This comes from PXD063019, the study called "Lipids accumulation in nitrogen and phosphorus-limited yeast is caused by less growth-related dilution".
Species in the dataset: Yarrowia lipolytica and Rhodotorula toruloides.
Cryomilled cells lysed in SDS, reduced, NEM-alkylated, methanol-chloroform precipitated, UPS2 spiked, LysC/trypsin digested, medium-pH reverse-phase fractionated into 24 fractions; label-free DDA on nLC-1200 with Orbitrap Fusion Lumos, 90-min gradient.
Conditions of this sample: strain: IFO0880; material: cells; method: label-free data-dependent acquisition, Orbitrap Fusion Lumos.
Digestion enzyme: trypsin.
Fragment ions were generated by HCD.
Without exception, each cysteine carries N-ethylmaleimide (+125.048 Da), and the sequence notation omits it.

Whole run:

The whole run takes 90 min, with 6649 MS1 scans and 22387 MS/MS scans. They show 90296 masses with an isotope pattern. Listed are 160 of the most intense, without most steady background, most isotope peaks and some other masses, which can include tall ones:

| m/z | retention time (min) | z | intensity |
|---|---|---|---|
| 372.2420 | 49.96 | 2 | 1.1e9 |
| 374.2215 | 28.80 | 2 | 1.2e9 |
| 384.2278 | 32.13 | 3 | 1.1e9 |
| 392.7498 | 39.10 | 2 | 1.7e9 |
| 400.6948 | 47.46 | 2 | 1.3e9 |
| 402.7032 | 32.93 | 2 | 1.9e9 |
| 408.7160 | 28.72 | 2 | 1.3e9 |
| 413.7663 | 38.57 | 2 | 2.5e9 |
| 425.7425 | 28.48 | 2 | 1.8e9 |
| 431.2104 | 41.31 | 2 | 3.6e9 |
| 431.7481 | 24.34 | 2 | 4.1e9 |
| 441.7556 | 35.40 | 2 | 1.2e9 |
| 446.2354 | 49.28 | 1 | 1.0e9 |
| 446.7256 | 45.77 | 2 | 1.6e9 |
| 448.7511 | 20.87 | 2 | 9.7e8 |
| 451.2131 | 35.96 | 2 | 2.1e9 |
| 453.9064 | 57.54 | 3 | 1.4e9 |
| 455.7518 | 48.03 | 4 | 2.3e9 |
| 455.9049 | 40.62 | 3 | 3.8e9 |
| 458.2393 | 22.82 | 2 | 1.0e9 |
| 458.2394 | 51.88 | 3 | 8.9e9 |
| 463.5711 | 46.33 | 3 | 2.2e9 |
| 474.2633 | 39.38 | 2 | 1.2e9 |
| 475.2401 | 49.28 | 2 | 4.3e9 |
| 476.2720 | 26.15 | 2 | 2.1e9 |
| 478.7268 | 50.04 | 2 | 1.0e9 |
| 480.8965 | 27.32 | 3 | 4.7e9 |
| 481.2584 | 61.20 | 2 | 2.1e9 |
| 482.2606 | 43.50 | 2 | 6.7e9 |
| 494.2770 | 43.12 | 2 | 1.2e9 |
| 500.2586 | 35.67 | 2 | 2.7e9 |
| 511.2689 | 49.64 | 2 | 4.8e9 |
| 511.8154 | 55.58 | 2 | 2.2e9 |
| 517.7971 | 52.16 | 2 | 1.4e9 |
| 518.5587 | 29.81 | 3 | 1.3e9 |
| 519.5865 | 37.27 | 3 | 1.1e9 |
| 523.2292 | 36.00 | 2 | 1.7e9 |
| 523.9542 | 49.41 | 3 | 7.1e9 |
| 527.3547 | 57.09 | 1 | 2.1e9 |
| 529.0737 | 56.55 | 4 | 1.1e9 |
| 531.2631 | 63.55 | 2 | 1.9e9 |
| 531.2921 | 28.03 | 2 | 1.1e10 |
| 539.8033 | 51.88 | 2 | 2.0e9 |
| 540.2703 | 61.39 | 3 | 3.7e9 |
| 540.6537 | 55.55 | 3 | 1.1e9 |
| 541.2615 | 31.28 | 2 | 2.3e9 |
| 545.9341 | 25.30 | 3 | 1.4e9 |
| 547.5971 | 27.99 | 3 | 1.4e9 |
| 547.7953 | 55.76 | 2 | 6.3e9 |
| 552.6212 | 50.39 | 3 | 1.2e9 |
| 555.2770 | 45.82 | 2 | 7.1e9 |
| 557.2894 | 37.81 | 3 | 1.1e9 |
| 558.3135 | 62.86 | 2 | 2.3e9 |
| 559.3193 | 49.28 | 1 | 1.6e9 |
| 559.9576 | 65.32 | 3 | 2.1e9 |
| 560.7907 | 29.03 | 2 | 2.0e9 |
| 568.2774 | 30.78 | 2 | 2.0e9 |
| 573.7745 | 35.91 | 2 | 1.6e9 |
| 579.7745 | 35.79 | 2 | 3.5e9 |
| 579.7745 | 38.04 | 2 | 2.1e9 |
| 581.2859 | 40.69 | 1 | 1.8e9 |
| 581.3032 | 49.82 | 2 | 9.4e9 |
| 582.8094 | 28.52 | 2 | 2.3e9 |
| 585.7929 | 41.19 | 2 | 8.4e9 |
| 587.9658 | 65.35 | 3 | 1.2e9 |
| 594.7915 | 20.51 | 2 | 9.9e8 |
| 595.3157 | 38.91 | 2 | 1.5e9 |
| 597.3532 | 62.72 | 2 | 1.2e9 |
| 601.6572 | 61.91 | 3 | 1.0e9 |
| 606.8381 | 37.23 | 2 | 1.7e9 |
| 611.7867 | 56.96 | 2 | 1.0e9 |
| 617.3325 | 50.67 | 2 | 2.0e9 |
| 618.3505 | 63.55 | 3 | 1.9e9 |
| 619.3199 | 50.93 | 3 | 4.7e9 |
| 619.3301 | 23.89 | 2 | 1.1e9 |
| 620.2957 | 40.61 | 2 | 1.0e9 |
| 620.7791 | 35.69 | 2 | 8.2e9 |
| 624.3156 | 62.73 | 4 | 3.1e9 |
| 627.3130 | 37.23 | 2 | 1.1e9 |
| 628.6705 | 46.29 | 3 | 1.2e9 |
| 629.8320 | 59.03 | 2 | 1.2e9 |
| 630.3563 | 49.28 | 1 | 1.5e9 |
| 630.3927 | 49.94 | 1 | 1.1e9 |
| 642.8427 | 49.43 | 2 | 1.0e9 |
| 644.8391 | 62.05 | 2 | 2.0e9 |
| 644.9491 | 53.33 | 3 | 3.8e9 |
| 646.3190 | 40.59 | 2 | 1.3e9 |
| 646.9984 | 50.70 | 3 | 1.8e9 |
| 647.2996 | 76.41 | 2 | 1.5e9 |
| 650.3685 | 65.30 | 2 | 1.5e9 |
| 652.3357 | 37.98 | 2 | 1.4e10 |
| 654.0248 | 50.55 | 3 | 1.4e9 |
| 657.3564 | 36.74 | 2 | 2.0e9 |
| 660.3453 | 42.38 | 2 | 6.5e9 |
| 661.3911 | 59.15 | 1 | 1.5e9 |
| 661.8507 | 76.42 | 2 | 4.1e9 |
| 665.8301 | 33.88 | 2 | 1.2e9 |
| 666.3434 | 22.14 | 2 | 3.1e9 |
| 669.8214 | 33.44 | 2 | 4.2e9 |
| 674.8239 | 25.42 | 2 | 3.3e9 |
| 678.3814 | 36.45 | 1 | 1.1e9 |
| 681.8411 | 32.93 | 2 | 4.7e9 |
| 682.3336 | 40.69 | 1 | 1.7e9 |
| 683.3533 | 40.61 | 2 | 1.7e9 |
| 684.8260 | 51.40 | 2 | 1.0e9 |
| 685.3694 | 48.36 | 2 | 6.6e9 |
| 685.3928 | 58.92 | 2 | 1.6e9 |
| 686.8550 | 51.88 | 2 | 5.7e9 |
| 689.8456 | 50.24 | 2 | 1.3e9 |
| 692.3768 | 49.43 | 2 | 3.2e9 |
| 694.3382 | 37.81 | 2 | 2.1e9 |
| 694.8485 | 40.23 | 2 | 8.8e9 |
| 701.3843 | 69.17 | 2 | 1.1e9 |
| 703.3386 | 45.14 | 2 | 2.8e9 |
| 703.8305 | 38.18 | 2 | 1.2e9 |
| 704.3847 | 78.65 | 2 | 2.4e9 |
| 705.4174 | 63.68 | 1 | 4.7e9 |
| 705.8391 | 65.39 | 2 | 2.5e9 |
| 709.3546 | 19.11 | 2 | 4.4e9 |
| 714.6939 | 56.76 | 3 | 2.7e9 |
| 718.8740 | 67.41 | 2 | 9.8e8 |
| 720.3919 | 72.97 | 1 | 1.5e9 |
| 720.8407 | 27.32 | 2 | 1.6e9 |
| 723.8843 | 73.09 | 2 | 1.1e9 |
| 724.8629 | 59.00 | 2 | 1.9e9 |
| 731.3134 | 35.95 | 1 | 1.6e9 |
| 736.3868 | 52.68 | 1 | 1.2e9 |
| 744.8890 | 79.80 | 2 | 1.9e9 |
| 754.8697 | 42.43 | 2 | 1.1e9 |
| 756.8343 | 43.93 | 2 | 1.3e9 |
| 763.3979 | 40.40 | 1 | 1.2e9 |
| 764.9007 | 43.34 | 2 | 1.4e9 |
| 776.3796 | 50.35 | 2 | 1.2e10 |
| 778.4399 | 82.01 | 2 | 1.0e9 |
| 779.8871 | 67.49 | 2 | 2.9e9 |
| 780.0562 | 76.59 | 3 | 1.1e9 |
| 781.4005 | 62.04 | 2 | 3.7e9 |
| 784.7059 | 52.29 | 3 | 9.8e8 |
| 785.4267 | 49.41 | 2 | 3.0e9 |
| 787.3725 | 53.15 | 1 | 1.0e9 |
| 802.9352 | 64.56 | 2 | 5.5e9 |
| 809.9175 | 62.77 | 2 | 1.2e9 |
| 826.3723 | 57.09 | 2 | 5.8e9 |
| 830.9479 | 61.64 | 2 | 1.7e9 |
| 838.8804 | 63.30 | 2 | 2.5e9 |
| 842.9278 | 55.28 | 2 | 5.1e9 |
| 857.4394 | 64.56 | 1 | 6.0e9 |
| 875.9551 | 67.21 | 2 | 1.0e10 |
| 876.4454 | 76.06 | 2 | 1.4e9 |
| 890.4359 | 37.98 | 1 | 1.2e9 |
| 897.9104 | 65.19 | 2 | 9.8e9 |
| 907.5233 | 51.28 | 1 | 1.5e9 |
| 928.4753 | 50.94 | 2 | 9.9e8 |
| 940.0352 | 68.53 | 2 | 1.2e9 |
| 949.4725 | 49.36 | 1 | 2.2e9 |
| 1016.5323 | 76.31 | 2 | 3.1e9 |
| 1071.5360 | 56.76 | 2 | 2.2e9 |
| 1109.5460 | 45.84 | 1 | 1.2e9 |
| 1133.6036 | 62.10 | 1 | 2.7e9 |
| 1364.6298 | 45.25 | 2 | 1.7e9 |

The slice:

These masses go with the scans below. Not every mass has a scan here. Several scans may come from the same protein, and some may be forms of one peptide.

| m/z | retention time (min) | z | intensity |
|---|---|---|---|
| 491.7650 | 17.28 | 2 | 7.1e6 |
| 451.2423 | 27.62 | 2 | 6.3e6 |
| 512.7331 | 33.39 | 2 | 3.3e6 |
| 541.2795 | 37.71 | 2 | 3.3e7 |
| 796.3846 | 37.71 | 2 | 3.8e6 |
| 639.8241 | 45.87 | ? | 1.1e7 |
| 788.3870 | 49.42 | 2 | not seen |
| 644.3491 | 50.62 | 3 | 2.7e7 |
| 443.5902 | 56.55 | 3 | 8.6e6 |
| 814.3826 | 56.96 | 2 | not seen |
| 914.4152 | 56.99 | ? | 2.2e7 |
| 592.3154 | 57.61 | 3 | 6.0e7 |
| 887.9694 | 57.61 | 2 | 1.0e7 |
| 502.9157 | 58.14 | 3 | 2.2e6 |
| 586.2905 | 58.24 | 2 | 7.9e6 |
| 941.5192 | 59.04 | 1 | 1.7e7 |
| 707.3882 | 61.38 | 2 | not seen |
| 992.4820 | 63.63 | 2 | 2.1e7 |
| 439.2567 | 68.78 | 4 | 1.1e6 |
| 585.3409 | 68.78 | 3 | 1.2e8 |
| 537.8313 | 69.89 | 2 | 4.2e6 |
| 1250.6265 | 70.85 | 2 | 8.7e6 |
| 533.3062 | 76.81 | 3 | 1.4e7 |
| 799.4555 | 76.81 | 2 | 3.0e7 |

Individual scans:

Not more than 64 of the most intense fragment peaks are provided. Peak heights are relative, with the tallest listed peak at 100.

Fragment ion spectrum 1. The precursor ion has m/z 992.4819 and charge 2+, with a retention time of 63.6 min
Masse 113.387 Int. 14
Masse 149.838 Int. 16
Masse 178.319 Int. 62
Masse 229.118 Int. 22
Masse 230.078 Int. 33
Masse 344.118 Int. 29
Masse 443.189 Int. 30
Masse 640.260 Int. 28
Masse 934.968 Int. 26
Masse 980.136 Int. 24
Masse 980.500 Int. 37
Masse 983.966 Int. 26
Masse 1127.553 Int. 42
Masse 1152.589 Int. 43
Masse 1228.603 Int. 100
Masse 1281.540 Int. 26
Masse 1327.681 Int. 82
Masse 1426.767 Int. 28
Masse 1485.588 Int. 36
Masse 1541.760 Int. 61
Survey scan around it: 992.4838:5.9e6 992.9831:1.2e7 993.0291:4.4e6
Sequence: DNNVDVVTFGQYMRPTK, almost certain
From: Lipoyl synthase, mitochondrial (FGENESH: predicted gene_5.304, A0A0K3CDC3)
Matched peaks:
ion	m/z
y10	1228.603
y11	1327.681
y13	1541.760
y9	1127.553
y8	980.500
b2	230.078
b4	443.189
b3	344.118
y12	1426.767
b6-NH3	640.260
precursor-NH3++	983.966
y16++	934.968

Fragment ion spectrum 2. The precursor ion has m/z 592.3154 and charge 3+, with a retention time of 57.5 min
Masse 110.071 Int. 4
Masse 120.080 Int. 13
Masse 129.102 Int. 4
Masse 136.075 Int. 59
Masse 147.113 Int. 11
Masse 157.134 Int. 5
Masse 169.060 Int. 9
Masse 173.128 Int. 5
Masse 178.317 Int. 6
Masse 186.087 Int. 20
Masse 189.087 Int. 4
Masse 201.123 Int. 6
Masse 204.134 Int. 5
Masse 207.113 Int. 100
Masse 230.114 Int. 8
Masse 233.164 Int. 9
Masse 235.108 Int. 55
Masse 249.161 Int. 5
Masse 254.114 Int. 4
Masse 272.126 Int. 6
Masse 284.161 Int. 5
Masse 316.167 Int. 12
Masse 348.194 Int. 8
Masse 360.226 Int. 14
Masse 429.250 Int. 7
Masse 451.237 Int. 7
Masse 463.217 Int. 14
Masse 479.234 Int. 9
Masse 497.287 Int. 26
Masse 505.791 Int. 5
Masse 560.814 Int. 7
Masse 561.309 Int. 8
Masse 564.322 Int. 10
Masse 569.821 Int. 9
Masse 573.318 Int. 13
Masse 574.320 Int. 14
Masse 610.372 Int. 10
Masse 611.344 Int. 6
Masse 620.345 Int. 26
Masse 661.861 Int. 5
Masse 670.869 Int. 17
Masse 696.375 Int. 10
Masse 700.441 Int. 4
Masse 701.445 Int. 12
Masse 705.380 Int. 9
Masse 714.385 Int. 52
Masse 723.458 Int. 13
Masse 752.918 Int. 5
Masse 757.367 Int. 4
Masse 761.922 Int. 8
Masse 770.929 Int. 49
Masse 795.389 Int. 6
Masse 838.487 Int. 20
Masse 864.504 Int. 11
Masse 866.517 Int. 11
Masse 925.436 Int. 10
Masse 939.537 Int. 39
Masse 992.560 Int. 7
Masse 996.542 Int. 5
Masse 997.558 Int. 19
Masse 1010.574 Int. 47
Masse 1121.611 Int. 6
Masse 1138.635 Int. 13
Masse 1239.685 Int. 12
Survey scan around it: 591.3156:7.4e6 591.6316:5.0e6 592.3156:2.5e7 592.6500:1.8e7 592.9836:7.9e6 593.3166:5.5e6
Sequence: AYLSTTQATDLIHGGVK, almost certain
From: FGENESH: predicted gene_3.98 protein (FGENESH: predicted gene_3.98, A0A0K3CF28)
Matched peaks:
ion	m/z
a2	207.113
imm. Y	136.075
b2	235.108
y14++	714.385
y15++	770.929
y10	1010.574
y9	939.537
y5	497.287
y12++	620.345
y8	838.487
y13++	670.869
y4	360.226
y11	1138.635
y7	723.458
y12	1239.685
y1	147.113
y6	610.372
y14-H2O++	705.380
y11++	569.821
int. TQ	230.114
y11-NH3++	561.309
y15-H2O++	761.922
b3	348.194
y10-H2O	992.560
y11-H2O++	560.814
y11-NH3	1121.611
y12-H2O++	611.344
y13-H2O++	661.861
y10++	505.791
y1-H2O	129.102
imm. H	110.071

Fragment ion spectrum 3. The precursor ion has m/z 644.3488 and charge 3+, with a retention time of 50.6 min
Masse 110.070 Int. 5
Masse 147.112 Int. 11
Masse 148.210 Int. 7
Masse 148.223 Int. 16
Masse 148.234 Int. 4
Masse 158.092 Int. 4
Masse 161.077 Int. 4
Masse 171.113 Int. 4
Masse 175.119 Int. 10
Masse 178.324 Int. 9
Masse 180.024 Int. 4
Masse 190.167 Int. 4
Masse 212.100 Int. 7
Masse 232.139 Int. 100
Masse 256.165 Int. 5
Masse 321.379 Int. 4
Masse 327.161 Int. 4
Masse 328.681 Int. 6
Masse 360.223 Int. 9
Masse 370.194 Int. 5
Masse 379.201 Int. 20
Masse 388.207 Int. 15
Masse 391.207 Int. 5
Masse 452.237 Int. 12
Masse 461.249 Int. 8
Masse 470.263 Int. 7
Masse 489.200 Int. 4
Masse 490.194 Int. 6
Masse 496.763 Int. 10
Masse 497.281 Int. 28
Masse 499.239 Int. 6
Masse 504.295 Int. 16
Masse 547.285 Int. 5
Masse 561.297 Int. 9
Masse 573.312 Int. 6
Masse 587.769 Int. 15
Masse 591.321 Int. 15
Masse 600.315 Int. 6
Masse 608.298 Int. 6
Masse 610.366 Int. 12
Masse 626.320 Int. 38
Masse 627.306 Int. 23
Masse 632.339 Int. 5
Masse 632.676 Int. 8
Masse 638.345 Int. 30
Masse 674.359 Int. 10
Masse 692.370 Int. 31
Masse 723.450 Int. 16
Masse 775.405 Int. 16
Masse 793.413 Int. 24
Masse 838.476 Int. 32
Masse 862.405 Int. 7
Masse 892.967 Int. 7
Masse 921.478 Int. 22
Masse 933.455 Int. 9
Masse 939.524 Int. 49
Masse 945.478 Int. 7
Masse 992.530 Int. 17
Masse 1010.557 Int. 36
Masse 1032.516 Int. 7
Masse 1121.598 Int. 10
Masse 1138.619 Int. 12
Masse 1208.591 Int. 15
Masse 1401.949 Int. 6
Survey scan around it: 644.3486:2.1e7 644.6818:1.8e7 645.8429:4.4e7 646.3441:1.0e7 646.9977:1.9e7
Relative to scan 2, the neutral mass is about 156.10 Da heavier. The peaks in common include that scan's y4, y5, y6, y7, y8, y9, y10 and y11. Moved by the same mass: scan 2's b2 to 391.207 (b3 here), b3 to 504.295 (b4 here).
Sequence: RAYLSTTQATDLIHGGVK, almost certain
From: FGENESH: predicted gene_3.98 protein (FGENESH: predicted gene_3.98, A0A0K3CF28)
Matched peaks:
ion	m/z
y9	939.524
y10	1010.557
y8	838.476
b6	692.370
precursor-H2O+++	638.345
y5	497.281
b7	793.413
b8	921.478
y7	723.450
b4	504.295
b7-H2O	775.405
b7-H2O++	388.207
b5	591.321
b11	1208.591
y6	610.366
y11	1138.619
b8-H2O++	452.237
y1	147.112
b9++	496.763
b6-H2O	674.359
y11-NH3	1121.598
y4	360.223
y11-NH3++	561.297
b8++	461.249
y9++	470.263
b17++	892.967
b5-H2O	573.312
imm. H	110.070
b10++	547.285
b3	391.207

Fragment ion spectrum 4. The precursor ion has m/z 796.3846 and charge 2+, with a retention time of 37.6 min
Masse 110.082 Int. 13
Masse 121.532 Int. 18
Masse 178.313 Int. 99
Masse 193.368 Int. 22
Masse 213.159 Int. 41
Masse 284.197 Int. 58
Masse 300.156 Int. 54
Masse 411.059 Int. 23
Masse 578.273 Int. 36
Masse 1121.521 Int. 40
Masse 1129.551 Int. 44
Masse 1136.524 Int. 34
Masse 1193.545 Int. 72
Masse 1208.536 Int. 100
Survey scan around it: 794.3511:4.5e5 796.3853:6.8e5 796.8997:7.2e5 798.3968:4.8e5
Sequence: DAIVGPSGM[Oxidation]VANTDTK, highly likely
From: FGENESH: predicted gene_3.98 protein (FGENESH: predicted gene_3.98, A0A0K3CF28)
Matched peaks:
ion	m/z
y12	1193.545
int. AIV	284.197
b3	300.156
y12-CH4SO	1129.551
y5	578.273
y11	1136.524

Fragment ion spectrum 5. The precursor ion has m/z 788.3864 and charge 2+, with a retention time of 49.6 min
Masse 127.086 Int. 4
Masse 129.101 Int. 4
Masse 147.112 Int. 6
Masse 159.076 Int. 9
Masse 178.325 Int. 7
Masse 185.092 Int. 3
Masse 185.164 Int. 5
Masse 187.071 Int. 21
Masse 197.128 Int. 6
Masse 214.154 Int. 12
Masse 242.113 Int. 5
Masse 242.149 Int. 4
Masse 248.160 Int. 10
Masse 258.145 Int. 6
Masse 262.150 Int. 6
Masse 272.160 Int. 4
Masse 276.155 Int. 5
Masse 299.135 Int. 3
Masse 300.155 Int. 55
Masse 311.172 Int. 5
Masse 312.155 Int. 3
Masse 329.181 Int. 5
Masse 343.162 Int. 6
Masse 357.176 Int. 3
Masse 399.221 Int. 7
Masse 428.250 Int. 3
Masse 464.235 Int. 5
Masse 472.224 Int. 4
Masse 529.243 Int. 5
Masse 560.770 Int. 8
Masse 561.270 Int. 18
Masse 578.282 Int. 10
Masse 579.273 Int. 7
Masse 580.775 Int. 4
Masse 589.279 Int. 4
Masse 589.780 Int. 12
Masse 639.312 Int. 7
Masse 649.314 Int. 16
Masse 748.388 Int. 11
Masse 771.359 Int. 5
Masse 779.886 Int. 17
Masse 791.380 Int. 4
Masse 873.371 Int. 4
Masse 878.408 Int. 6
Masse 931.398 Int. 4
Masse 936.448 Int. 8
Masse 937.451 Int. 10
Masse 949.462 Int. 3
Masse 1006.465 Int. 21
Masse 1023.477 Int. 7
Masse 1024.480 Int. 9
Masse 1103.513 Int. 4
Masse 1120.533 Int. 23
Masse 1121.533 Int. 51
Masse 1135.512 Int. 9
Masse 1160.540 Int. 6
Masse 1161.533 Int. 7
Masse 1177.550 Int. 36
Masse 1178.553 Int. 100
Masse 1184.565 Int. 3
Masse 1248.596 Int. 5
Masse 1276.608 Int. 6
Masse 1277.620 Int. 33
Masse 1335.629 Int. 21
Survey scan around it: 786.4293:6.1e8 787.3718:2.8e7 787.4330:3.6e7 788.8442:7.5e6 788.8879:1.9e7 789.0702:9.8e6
Relative to scan 4, the neutral mass is about 16.00 Da lighter. Shared peaks include that scan's b3 and y5. Moved by the same mass: scan 4's y11 to 1120.533, y12 to 1177.550.
Sequence: DAIVGPSGMVANTDTK, almost certain
From: FGENESH: predicted gene_3.98 protein (FGENESH: predicted gene_3.98, A0A0K3CF28)
Matched peaks:
ion	m/z
b3	300.155
y12	1177.550
y11	1120.533
b2	187.071
y10-NH3	1006.465
precursor-NH3++	779.886
y6	649.314
y7	748.388
y5	578.282
y2	248.160
a2	159.076
y9	936.448
y11++	560.770
b4	399.221
y10	1023.477
y12-NH3 iso1	1161.533
y1	147.112
y12-NH3	1160.540
y13	1276.608
int. GPS	242.113
y4	464.235
y11-NH3	1103.513
y12-NH3++	580.775
int. PSGMV	472.224
a3	272.160
y1-H2O	129.101
y12++	589.279
int. PS	185.092
int. GPSG	299.135
Further peaks fit a co-eluting peptide: QISLEGASSAEEVEK/2 at m/z 788.89, with b2 242.149, y2 276.155, b3 329.181, y7 791.380, y8 878.408, y11 1135.512, y12 1248.596, y13 1335.629

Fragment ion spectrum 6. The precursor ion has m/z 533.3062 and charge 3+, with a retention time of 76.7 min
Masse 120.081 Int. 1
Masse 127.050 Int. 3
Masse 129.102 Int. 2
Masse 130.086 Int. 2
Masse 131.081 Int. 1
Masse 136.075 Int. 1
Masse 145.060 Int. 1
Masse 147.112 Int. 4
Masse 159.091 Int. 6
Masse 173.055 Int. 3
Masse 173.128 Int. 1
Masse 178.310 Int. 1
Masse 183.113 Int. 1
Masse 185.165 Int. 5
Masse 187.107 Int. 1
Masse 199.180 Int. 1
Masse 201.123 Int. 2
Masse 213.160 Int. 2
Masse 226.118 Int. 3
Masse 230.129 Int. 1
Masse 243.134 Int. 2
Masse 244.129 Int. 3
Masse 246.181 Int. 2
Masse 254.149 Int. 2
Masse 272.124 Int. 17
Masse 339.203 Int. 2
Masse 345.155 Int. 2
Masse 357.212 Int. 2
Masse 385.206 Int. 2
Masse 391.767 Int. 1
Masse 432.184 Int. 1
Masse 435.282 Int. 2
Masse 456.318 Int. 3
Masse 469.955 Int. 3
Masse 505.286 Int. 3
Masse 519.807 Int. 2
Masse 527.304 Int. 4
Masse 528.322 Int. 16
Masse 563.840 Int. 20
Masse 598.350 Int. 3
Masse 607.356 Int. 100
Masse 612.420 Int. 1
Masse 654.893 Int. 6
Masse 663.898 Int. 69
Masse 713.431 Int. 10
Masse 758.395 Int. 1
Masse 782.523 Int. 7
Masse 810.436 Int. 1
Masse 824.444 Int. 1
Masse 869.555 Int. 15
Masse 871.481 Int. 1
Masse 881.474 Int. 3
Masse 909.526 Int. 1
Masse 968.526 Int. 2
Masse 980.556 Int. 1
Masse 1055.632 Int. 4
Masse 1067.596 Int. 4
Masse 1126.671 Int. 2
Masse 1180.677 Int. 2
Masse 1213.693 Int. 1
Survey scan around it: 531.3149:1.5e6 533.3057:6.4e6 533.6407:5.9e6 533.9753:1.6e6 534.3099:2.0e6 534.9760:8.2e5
Sequence: GDVLSAWSGLRPLVK, almost certain
From: Glycerol-3-phosphate dehydrogenase (FGENESH: predicted gene_14.256, A0A0K3CQV9)
Matched peaks:
ion	m/z
y11++	607.356
y12++	663.898
y10++	563.840
b3	272.124
y9++	528.322
y8	869.555
y13++	713.431
y7	782.523
imm. W	159.091
y12-H2O++	654.893
int. VL-CO	185.165
y9	1055.632
y1	147.112
precursor-H2O+++	527.304
b2	173.055
y11-H2O++	598.350
y4	456.318
a3	244.129
y1-H2O	129.102
int. VL	213.160
y10	1126.671
int. LS	201.123
int. SAW	345.155
b4	385.206
y9-NH3++	519.807
y2	246.181
y8++	435.282
y1-NH3	130.086
a4	357.212
a2	145.060
y5	612.420
y11	1213.693
y7++	391.767
int. LS-CO	173.128
int. SAWS	432.184
int. LS-H2O	183.113

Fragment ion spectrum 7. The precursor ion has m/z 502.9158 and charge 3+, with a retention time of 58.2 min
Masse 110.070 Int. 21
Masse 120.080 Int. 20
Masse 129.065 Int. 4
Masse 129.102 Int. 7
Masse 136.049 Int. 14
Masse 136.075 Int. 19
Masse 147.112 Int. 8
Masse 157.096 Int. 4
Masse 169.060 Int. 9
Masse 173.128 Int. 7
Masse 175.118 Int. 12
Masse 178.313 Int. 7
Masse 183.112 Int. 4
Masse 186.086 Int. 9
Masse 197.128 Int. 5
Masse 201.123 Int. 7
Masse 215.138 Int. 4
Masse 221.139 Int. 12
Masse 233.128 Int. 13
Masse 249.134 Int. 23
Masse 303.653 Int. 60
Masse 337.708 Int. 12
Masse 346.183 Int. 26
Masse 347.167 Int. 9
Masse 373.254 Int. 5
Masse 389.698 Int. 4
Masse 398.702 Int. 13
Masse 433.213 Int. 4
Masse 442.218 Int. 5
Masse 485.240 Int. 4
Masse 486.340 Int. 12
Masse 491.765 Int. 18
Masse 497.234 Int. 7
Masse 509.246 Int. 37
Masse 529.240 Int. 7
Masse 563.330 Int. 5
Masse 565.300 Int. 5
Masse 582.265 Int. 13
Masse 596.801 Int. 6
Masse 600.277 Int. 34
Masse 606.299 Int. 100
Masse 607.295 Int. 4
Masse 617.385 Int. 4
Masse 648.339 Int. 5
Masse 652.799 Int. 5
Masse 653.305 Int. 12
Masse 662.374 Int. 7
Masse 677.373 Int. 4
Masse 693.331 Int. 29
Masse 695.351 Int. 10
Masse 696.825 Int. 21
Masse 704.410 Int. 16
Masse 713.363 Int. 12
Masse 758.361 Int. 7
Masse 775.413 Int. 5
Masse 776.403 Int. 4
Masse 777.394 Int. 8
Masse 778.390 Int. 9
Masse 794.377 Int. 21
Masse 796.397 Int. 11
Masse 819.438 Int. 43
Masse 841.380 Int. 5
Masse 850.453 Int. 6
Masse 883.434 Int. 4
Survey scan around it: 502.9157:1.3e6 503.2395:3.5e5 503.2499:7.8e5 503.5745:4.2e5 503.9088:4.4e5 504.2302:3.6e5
Sequence: H[Oxidation]IDFALTSPYGGGR, more likely than not
From: 40S ribosomal protein S9 (AAT19DRAFT_10737, A0A2S9ZZM3), if the peptide is right
Matched peaks:
ion	m/z
y6	606.299
y6++	303.653
y5	509.246
b5	600.277
y7	693.331
y4	346.183
b2-H2O	249.134
imm. H	110.070
y8	794.377
imm. F	120.080
imm. Y	136.075
b5-H2O	582.265
b7-H2O++	398.702
b6	713.363
y1	175.118
b7-H2O	796.397
b6-H2O	695.351
y7++	347.167
b4	529.240
b8-H2O++	442.218
int. LT-H2O	197.128
int. LT	215.138
b8-H2O	883.434

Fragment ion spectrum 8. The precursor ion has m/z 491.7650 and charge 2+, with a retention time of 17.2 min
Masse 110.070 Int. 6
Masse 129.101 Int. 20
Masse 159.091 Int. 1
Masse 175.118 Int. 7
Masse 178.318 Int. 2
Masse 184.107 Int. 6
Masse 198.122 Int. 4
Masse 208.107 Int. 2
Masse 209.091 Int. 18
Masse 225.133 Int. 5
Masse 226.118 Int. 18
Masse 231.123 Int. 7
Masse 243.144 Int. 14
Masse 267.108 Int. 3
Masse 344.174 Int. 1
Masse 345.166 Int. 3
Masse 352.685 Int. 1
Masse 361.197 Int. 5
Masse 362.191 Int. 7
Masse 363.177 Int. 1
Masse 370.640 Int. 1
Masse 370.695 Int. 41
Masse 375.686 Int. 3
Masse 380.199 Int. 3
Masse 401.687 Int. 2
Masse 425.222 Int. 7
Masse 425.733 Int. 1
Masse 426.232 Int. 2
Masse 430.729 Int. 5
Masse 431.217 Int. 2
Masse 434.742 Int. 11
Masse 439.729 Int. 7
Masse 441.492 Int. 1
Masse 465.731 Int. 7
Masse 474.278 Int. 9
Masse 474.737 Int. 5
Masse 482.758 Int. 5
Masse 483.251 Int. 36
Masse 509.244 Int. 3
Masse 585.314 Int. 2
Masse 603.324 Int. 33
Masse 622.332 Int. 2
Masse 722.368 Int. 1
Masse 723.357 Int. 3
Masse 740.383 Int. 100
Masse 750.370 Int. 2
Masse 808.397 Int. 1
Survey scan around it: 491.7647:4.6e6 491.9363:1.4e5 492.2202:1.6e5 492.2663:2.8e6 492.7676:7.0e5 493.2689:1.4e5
Sequence: NKHEIWR, almost certain
From: 40S ribosomal protein S9 (AAT19DRAFT_10737, A0A2S9ZZM3)
Matched peaks:
ion	m/z
y5	740.383
y5++	370.695
precursor-NH3++	483.251
y4	603.324
b2-NH3	226.118
b2	243.144
y6++	434.742
y3	474.278
b3-H2O	362.191
y1	175.118
imm. H	110.070
y2	361.197
b2-H2O	225.133
precursor-H2O++	482.758
b3	380.199
y5-NH3	723.357
int. HE	267.108
b4	509.244
b5	622.332
y4-H2O	585.314
y6-NH3++	426.232
b3-NH3	363.177
b6	808.397
y5-H2O	722.368
imm. W	159.091
y6-H2O++	425.733
y2-NH3	344.174

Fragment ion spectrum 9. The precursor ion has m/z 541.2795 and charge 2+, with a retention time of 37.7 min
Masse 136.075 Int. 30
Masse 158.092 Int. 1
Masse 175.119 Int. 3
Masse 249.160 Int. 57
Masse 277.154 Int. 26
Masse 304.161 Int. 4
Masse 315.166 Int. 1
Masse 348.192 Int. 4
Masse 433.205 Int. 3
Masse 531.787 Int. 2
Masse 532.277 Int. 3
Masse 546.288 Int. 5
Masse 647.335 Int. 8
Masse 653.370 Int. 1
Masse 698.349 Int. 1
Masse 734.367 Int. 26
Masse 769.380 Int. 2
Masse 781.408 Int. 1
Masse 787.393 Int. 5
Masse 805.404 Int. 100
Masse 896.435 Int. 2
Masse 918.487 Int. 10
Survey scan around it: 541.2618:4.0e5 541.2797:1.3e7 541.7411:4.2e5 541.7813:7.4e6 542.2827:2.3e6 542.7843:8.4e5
Sequence: YLASTLEER, almost certain
From: FGENESH: predicted gene_3.98 protein (FGENESH: predicted gene_3.98, A0A0K3CF28)
Matched peaks:
ion	m/z
y7	805.404
a2	249.160
imm. Y	136.075
y6	734.367
b2	277.154
y8	918.487
y5	647.335
y4	546.288
y7-H2O	787.393
b3	348.192
y2	304.161
y3	433.205
y1	175.119
precursor-H2O++	532.277
y1-NH3	158.092
y5-H2O++	315.166

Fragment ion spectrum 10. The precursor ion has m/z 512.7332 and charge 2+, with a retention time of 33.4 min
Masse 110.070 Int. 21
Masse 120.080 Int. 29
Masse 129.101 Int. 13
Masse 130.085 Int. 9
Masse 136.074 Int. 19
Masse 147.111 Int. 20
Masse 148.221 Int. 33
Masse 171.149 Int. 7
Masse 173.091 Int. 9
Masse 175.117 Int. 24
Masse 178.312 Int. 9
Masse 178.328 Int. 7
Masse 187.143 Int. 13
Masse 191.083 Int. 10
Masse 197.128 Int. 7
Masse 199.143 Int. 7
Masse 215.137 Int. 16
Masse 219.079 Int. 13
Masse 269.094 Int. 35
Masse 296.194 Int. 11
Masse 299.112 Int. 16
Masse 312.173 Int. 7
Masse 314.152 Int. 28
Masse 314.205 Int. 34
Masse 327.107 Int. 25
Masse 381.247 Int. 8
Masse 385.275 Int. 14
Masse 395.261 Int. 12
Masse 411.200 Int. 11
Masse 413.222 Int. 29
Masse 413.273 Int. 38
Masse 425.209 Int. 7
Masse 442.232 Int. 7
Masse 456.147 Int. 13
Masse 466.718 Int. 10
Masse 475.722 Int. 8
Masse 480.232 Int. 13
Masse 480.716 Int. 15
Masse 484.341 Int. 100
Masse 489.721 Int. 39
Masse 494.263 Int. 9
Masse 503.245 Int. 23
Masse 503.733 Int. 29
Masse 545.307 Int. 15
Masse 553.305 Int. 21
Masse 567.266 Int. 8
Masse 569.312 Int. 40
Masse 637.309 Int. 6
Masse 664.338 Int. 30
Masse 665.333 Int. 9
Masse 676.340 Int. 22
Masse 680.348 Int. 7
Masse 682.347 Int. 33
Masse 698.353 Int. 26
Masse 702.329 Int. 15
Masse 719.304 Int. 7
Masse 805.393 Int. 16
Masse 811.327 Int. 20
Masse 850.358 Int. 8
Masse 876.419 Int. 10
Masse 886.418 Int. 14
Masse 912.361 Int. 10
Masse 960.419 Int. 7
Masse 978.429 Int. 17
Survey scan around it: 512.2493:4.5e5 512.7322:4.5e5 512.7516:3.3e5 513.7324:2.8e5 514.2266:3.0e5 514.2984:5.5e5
Sequence: M[Oxidation]AEMDAALR via the M+1 peak, more likely than not
From: BCS1 N terminal-domain containing protein (FGENESH: predicted gene_3.623, A0A0K3CGN4), if the peptide is right
Matched peaks:
ion	m/z
y1	175.117
y6	676.340
y7	805.393
y5	545.307
precursor-CH4SO++	480.232
b2	219.079
y8	876.419
a2	191.083

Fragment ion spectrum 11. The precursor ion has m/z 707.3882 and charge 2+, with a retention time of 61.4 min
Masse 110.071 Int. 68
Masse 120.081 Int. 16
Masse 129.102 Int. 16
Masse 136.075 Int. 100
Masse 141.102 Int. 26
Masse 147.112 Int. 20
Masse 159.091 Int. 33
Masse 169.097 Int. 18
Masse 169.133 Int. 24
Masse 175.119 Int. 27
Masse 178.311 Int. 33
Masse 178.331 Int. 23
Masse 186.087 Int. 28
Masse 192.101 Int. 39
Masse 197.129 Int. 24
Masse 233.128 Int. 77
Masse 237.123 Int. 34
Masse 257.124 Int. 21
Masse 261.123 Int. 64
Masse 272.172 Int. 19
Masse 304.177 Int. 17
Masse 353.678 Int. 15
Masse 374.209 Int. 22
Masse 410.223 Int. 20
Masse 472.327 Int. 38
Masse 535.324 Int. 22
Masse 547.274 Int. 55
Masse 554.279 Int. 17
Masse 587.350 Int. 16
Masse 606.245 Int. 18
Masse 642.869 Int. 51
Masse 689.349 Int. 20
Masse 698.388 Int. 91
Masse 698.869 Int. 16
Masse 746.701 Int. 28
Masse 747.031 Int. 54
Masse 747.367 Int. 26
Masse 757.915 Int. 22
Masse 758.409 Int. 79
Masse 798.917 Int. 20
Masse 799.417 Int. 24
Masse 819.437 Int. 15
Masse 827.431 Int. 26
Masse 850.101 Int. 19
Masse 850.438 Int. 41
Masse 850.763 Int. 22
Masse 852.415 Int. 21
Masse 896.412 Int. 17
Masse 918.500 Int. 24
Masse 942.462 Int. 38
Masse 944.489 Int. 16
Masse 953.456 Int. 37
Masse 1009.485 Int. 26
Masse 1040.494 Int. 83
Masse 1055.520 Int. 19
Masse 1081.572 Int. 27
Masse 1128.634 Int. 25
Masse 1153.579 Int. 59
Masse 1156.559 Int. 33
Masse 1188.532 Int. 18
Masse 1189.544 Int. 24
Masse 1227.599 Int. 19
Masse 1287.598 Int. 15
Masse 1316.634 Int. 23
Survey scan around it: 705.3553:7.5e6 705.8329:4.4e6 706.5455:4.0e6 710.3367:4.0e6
Sequence: ERLAIEDDLLAR, almost certain
From: Glycerol-3-phosphate dehydrogenase (FGENESH: predicted gene_14.256, A0A0K3CQV9)
Matched peaks:
ion	m/z
precursor-H2O++	698.388
y11++	642.869
b8	942.462
y4	472.327
y1	175.119
b7	827.431
y10	1128.634
b9	1055.520
precursor-NH3++	698.869
y5	587.350
y8	944.489

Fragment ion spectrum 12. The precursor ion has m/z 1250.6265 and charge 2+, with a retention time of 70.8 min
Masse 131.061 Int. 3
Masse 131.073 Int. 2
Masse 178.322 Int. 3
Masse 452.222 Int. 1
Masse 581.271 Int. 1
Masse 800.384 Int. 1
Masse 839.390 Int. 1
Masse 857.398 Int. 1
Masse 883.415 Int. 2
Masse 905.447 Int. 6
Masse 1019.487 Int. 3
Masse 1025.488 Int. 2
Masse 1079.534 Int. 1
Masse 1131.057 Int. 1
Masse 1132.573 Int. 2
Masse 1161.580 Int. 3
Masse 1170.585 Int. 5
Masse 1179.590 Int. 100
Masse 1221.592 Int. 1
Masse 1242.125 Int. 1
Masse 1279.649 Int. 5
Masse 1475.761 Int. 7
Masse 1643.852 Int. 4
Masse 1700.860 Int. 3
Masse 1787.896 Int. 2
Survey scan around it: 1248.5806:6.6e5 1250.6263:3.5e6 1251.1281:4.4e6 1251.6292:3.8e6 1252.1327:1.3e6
Sequence: no peptide assigned

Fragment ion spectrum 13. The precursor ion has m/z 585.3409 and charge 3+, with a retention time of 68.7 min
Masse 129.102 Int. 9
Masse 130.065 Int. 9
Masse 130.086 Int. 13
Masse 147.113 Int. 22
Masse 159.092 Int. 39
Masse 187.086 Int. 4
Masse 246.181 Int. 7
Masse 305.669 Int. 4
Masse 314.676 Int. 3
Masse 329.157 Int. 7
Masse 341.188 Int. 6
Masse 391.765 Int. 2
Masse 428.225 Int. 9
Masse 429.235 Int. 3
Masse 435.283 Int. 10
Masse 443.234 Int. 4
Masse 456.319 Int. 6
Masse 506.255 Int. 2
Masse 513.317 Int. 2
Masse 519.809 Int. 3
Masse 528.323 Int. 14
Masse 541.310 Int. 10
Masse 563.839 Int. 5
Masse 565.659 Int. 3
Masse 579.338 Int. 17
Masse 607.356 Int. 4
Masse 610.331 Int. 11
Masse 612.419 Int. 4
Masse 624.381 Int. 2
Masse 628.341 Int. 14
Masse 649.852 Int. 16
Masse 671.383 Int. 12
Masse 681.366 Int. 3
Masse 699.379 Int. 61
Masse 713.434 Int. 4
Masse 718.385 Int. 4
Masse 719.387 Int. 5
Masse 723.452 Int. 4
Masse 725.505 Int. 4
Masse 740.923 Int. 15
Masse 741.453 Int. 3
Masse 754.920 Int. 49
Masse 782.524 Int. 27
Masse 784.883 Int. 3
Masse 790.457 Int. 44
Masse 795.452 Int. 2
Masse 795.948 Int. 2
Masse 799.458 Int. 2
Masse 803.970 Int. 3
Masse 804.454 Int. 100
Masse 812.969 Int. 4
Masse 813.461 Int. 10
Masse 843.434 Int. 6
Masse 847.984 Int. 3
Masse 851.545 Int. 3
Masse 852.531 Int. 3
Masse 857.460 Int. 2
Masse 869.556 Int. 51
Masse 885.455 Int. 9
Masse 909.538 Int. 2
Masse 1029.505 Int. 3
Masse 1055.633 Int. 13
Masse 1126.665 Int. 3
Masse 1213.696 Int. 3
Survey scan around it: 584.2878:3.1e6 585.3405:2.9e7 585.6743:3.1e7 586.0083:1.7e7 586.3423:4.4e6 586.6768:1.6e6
Against scan 6, the neutral mass is about 156.10 Da heavier. Shared peaks include that scan's y8++, y9, y9++, y10, y10++, y11, y11++ and y13++. Moved by the same mass: scan 6's b2 to 329.157 (b3 here), b3 to 428.225 (b4 here), b4 to 541.310 (b5 here).
Sequence: RGDVLSAWSGLRPLVK, almost certain
From: Glycerol-3-phosphate dehydrogenase (FGENESH: predicted gene_14.256, A0A0K3CQV9)
Matched peaks:
ion	m/z
b15++	804.454
b7	699.379
y8	869.556
b14++	754.920
y15-H2O++	790.457
imm. W	159.092
y7	782.524
y1	147.113
precursor-H2O+++	579.338
b12++	649.852
b6	628.341
y9++	528.323
y9	1055.633
y1-NH3	130.086
a7	671.383
b6-H2O	610.331
b5	541.310
y8++	435.283
b4	428.225
y1-H2O	129.102
b8	885.455
b3	329.157
y2	246.181
y4	456.319
b7-H2O++	341.188
y10++	563.839
b6-H2O++	305.669
y5	612.419
y13++	713.434
y6	725.505
y11++	607.356
b8++	443.234
y8-NH3	852.531
b7-H2O	681.366
b6++	314.676
y8-H2O	851.545
y9-NH3++	519.809
y11	1213.696
y10	1126.665
b10	1029.505
b15-NH3++	795.948
y7++	391.765
b15-H2O++	795.452
a8	857.460
b10-H2O++	506.255
y15++	799.458
a5	513.317

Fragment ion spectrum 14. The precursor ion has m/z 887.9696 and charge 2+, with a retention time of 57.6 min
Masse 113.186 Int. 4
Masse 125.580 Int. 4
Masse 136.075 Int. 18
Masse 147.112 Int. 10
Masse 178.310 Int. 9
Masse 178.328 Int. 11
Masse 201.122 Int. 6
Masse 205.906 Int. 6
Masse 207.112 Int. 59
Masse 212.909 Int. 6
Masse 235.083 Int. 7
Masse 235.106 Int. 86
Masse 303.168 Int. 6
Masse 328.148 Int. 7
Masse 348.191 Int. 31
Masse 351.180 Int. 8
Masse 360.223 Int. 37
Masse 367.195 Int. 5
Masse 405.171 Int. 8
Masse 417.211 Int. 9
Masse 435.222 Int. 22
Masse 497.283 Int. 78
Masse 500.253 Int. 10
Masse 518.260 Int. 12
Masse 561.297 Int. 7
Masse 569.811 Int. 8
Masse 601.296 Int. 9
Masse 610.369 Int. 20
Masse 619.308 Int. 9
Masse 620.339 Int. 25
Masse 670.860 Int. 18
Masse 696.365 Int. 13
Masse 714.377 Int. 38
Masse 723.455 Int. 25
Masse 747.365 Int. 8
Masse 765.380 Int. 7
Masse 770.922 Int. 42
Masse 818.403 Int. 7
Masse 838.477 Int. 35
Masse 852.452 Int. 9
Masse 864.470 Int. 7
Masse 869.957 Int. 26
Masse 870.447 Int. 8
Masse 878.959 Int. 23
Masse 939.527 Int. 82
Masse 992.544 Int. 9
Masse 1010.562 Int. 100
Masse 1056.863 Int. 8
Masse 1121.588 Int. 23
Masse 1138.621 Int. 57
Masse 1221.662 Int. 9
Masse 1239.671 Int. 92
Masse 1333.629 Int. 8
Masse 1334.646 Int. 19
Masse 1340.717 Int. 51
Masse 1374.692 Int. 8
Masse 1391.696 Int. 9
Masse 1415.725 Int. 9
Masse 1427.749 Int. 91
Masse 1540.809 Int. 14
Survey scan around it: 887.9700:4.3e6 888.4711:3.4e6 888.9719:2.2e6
The same neutral mass as scan 2, in a different charge state and at about the same time. Recurring here: scan 2's y10, y11, y11++, y12, y12++, y13++, y14++ and y15++.
Sequence: AYLSTTQATDLIHGGVK, almost certain
From: FGENESH: predicted gene_3.98 protein (FGENESH: predicted gene_3.98, A0A0K3CF28)
Matched peaks:
ion	m/z
y10	1010.562
y12	1239.671
y14	1427.749
b2	235.106
y9	939.527
y5	497.283
a2	207.112
y11	1138.621
y13	1340.717
y15++	770.922
y14++	714.377
y4	360.223
y8	838.477
b3	348.191
y7	723.455
y12++	620.339
precursor-H2O++	878.959
y11-NH3	1121.588
b4	435.222
y6	610.369
y13++	670.860
imm. Y	136.075
y15	1540.809
b5-H2O	518.260
y1	147.112
b6-H2O	619.308
y16++	852.452
y12-H2O	1221.662
b13	1415.725
b4-H2O	417.211
y10-H2O	992.544
b7-H2O	747.365
int. HGGV	351.180
y11++	569.811
y11-NH3++	561.297
b8-H2O	818.403
b7	765.380
int. LS	201.122

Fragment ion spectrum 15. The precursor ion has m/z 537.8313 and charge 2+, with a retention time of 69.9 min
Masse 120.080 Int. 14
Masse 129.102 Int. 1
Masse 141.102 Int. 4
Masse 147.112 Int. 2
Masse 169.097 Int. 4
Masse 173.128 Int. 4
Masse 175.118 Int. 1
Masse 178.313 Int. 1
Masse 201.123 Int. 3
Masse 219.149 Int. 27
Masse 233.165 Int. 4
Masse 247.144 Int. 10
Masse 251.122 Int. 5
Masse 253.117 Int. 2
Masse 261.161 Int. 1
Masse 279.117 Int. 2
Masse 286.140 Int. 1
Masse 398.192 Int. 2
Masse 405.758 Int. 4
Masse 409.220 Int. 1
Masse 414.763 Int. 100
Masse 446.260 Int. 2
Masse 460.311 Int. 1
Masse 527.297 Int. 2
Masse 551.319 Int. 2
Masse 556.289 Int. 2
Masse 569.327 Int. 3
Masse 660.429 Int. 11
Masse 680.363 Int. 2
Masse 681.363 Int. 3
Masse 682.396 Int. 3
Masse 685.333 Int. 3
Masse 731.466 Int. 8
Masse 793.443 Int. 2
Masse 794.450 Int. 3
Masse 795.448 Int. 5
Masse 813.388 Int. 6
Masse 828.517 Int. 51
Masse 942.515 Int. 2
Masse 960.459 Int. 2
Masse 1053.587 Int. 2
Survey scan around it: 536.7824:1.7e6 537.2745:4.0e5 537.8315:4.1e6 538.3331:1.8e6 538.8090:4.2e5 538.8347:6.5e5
Sequence: FVPASLSLIK, almost certain
From: FGENESH: predicted gene_3.98 protein (FGENESH: predicted gene_3.98, A0A0K3CF28)
Matched peaks:
ion	m/z
y8++	414.763
y8	828.517
a2	219.149
imm. F	120.080
y6	660.429
b2	247.144
y7	731.466
int. SL-CO	173.128
y8-H2O++	405.758
int. PA-CO	141.102
int. PA	169.097
int. PASLSL	569.327
int. SL	201.123
y1	147.112
y4	460.311
y1-H2O	129.102

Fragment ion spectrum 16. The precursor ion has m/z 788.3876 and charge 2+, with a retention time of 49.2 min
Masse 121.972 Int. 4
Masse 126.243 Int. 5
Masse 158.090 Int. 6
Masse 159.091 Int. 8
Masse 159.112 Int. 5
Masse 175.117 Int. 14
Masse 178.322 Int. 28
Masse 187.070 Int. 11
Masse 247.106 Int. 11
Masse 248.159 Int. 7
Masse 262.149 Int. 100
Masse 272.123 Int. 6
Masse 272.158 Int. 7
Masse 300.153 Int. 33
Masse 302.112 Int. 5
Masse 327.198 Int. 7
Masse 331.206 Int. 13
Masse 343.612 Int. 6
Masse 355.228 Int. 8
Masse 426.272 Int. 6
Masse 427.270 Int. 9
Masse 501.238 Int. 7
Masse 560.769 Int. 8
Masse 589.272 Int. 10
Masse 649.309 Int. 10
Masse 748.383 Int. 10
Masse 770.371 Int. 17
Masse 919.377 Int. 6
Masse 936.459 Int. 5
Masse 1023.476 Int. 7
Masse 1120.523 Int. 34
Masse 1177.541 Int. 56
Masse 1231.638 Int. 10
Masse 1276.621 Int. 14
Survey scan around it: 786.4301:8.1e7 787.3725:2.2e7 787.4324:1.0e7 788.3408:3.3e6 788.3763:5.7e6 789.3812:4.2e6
The same precursor as scan 5 and at about the same time. Shared peaks include that scan's y7, y9, y10, y11, y11++, y12, y12++ and y13.
Sequence: DAIVGPSGMVANTDTK, almost certain
From: FGENESH: predicted gene_3.98 protein (FGENESH: predicted gene_3.98, A0A0K3CF28)
Matched peaks:
ion	m/z
y12	1177.541
y11	1120.523
b3	300.153
y13	1276.621
b2	187.070
y6	649.309
y12++	589.272
y7	748.383
y11++	560.769
y2	248.159
y10	1023.476
a3	272.158
y9	936.459

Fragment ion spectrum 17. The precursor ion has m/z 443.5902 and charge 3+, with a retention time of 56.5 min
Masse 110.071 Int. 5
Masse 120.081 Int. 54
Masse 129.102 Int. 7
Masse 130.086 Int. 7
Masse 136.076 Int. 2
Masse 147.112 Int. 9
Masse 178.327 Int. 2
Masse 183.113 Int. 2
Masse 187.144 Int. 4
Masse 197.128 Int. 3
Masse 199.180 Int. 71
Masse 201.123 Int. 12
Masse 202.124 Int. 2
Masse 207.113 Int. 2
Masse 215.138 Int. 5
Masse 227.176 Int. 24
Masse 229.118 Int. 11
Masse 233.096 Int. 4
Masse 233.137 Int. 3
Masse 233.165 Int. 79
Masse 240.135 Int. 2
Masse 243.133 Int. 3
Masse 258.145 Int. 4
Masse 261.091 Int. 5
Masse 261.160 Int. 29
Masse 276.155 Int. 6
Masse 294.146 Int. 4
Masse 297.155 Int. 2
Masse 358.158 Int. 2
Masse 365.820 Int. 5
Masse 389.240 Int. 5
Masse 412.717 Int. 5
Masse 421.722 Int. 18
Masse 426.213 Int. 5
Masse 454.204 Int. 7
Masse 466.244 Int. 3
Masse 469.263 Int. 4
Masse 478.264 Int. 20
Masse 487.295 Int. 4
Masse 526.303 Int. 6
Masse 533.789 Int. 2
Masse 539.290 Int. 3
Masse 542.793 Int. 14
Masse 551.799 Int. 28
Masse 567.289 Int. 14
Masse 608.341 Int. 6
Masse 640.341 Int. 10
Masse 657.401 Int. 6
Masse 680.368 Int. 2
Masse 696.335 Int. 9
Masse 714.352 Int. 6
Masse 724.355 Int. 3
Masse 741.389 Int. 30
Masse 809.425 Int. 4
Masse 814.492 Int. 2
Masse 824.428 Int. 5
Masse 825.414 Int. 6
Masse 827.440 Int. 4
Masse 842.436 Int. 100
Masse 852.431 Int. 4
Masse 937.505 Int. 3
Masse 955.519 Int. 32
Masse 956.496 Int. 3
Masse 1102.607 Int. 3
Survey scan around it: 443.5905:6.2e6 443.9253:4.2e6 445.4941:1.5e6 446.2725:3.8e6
Sequence: ILFLTTNHIEK, almost certain
From: BCS1 N terminal-domain containing protein (FGENESH: predicted gene_3.623, A0A0K3CGN4)
Matched peaks:
ion	m/z
y7	842.436
int. LF-CO	233.165
a2	199.180
imm. F	120.081
y8	955.519
y6	741.389
int. LF	261.160
y9++	551.799
b2	227.176
y8++	478.264
y7++	421.722
y9-H2O++	542.793
y5	640.341
y1	147.112
y1-NH3	130.086
int. TTNH	454.204
y1-H2O	129.102
y4	526.303
y10++	608.341
y2	276.155
y7-NH3	825.414
y3	389.240
y7-H2O++	412.717
y7-H2O	824.428
imm. H	110.071
int. LT	215.138
y8-H2O++	469.263
y2-H2O	258.145
int. LT-CO	187.144
y8-H2O	937.505
int. IE	243.133
int. TNHI	466.244
y6-NH3	724.355
int. LT-H2O	197.128

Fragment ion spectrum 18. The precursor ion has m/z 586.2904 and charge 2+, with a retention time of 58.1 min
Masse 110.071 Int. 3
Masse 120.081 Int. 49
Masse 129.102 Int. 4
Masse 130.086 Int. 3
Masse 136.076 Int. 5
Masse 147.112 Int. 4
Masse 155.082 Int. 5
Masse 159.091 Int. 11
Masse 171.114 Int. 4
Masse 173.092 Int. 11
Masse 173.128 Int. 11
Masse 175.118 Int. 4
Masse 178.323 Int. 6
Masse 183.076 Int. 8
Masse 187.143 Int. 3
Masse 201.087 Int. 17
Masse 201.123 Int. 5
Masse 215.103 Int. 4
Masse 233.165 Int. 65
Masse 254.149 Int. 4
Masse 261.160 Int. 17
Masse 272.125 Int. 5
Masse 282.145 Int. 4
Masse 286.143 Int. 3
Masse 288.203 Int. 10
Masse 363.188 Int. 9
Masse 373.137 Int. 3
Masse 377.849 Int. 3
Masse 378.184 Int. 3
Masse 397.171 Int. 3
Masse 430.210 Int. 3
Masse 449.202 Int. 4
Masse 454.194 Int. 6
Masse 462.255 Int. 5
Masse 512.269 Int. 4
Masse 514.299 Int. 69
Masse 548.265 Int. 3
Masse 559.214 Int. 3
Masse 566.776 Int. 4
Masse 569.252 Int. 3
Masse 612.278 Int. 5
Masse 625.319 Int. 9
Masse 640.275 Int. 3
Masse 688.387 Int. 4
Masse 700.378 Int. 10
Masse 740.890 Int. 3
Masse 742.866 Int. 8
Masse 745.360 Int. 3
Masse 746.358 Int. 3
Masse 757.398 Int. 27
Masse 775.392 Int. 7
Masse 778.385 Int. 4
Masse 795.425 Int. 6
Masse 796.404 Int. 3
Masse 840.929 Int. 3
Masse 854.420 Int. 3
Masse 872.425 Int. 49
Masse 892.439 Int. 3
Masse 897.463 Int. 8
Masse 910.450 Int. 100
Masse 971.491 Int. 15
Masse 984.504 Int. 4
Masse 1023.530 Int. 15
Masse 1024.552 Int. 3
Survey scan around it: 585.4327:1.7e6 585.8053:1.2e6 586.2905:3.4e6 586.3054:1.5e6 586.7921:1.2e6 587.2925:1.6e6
Sequence: EAVDGWPELR, almost certain
From: BCS1 N terminal-domain containing protein (FGENESH: predicted gene_3.623, A0A0K3CGN4)
Matched peaks:
ion	m/z
y4	514.299
y7	872.425
y6	757.398
b2	201.087
y8	971.491
imm. W	159.091
a2	173.092
y2	288.203
y5	700.378
b2-H2O	183.076
b5-H2O	454.194
int. VDG	272.125
b3-H2O	282.145
y1	175.118
y7-H2O	854.420
b4-H2O	397.171
b6-H2O	640.275

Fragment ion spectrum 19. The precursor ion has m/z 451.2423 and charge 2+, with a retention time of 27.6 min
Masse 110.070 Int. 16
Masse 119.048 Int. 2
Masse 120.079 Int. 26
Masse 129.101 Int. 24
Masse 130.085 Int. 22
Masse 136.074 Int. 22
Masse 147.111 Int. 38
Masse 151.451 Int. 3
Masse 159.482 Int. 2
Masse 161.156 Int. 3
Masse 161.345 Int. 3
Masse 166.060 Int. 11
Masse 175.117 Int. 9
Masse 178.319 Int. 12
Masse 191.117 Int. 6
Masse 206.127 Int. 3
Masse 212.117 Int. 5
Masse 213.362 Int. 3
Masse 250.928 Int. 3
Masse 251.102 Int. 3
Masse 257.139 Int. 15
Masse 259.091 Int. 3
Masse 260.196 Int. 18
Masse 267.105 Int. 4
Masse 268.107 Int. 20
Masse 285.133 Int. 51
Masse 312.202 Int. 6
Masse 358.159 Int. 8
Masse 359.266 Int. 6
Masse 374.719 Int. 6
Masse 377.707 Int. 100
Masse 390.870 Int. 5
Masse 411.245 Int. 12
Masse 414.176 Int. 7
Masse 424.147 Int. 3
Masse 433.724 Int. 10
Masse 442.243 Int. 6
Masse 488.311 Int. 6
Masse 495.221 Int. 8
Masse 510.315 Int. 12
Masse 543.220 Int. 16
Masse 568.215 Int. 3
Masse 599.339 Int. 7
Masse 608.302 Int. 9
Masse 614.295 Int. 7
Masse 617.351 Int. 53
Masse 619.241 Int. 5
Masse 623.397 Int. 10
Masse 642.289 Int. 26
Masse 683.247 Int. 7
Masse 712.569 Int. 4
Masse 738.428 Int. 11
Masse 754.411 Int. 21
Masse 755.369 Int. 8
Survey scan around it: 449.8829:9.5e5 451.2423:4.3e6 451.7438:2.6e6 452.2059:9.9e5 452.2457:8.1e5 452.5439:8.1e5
Sequence: FHEEVLK, almost certain
From: CDP-diacylglycerol--glycerol-3-phosphate 3-phosphatidyltransferase (AAT19DRAFT_12596, A0A2T0AGP1)
Matched peaks:
ion	m/z
y6++	377.707
y5	617.351
b2	285.133
y1	147.111
imm. F	120.079
b5	642.289
y1-H2O	129.101
y1-NH3	130.085
y6	754.411
y2	260.196
b4	543.220
imm. H	110.070
a2	257.139
b6	755.369
int. EEV	358.159
int. HEEV	495.221
a5	614.295
b3	414.176
y5-H2O	599.339
precursor-H2O++	442.243
y4	488.311
y3	359.266
int. EE	259.091

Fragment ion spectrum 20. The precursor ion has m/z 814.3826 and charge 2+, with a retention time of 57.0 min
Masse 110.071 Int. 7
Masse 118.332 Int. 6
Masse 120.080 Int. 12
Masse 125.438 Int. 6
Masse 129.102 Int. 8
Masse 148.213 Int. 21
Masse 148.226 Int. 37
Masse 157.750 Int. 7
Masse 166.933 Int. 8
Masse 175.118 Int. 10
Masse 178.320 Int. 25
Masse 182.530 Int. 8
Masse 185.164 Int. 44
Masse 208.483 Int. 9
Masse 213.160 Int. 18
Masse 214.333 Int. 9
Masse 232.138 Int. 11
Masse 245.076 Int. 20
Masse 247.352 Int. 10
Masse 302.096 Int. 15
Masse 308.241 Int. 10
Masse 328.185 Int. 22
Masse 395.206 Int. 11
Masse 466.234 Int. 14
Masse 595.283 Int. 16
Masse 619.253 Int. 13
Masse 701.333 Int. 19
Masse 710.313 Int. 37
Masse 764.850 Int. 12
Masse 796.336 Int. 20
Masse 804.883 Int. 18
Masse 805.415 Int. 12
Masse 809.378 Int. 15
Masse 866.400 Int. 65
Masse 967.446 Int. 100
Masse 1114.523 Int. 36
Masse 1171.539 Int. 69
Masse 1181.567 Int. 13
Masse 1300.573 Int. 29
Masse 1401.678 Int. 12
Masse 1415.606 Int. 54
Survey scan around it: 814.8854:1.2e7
Sequence: VLDEGFTGVDEAYGR, almost certain
From: FGENESH: predicted gene_3.98 protein (FGENESH: predicted gene_3.98, A0A0K3CF28)
Matched peaks:
ion	m/z
y9	967.446
y11	1171.539
y8	866.400
y13	1415.606
a2	185.164
y6	710.313
y10	1114.523
y12	1300.573
b3	328.185
int. DE	245.076
b2	213.160
y5	595.283
int. DEG	302.096
y7	809.378
y4	466.234
imm. F	120.080
y14++	764.850
y2	232.138
y3	395.206
y1	175.118

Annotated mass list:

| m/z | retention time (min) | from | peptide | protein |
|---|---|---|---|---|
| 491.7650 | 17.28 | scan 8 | NKHEIWR | 40S ribosomal protein S9 (A0A2S9ZZM3) |
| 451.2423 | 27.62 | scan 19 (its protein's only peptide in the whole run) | FHEEVLK | CDP-diacylglycerol--glycerol-3-phosphate 3-phosphatidyltransferase (A0A2T0AGP1) (rests on one peptide) |
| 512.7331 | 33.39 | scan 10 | M[Oxidation]AEMDAALR via the M+1 peak (uncertain) | BCS1 N terminal-domain containing protein (A0A0K3CGN4), if the peptide is right |
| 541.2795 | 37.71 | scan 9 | YLASTLEER | FGENESH: predicted gene_3.98 protein (A0A0K3CF28) |
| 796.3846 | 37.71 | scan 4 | DAIVGPSGM[Oxidation]VANTDTK | FGENESH: predicted gene_3.98 protein (A0A0K3CF28) |
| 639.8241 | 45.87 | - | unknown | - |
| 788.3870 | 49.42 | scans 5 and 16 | DAIVGPSGMVANTDTK | FGENESH: predicted gene_3.98 protein (A0A0K3CF28) |
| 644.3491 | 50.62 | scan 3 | RAYLSTTQATDLIHGGVK | FGENESH: predicted gene_3.98 protein (A0A0K3CF28) |
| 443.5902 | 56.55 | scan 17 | ILFLTTNHIEK | BCS1 N terminal-domain containing protein (A0A0K3CGN4) |
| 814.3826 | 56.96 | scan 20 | VLDEGFTGVDEAYGR | FGENESH: predicted gene_3.98 protein (A0A0K3CF28) |
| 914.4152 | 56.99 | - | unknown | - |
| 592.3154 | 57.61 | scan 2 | AYLSTTQATDLIHGGVK | FGENESH: predicted gene_3.98 protein (A0A0K3CF28) |
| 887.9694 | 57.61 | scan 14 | AYLSTTQATDLIHGGVK | FGENESH: predicted gene_3.98 protein (A0A0K3CF28) |
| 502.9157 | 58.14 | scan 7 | H[Oxidation]IDFALTSPYGGGR (uncertain) | 40S ribosomal protein S9 (A0A2S9ZZM3), if the peptide is right |
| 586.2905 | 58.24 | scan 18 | EAVDGWPELR | BCS1 N terminal-domain containing protein (A0A0K3CGN4) |
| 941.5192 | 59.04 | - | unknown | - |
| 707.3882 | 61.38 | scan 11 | ERLAIEDDLLAR | Glycerol-3-phosphate dehydrogenase (A0A0K3CQV9) |
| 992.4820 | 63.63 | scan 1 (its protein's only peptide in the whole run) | DNNVDVVTFGQYMRPTK | Lipoyl synthase, mitochondrial (A0A0K3CDC3) (rests on one peptide) |
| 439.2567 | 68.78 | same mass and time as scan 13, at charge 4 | RGDVLSAWSGLRPLVK | Glycerol-3-phosphate dehydrogenase (A0A0K3CQV9) |
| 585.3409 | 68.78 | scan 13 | RGDVLSAWSGLRPLVK | Glycerol-3-phosphate dehydrogenase (A0A0K3CQV9) |
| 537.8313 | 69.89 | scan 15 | FVPASLSLIK | FGENESH: predicted gene_3.98 protein (A0A0K3CF28) |
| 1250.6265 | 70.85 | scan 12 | unknown | - |
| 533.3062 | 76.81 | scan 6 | GDVLSAWSGLRPLVK | Glycerol-3-phosphate dehydrogenase (A0A0K3CQV9) |
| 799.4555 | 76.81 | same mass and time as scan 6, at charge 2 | GDVLSAWSGLRPLVK | Glycerol-3-phosphate dehydrogenase (A0A0K3CQV9) |

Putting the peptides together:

- Scans 2, 3, 4, 5, 9, 14, 15, 16 and 20: 6 peptides of FGENESH: predicted gene_3.98 protein (FGENESH: predicted gene_3.98, A0A0K3CF28). These scans cover residues 813-821, 830-844, 947-964, 1058-1073 and 1085-1094 of its 1128 residues.
- Scans 6, 11 and 13: 3 peptides of Glycerol-3-phosphate dehydrogenase (FGENESH: predicted gene_14.256, A0A0K3CQV9). These scans cover residues 418-433 and 653-664 of its 1351 residues.
- Scans 17 and 18: 2 peptides of BCS1 N terminal-domain containing protein (FGENESH: predicted gene_3.623, A0A0K3CGN4). These scans cover residues 393-403 and 484-493 of its 518 residues. Scan 10 may belong here too.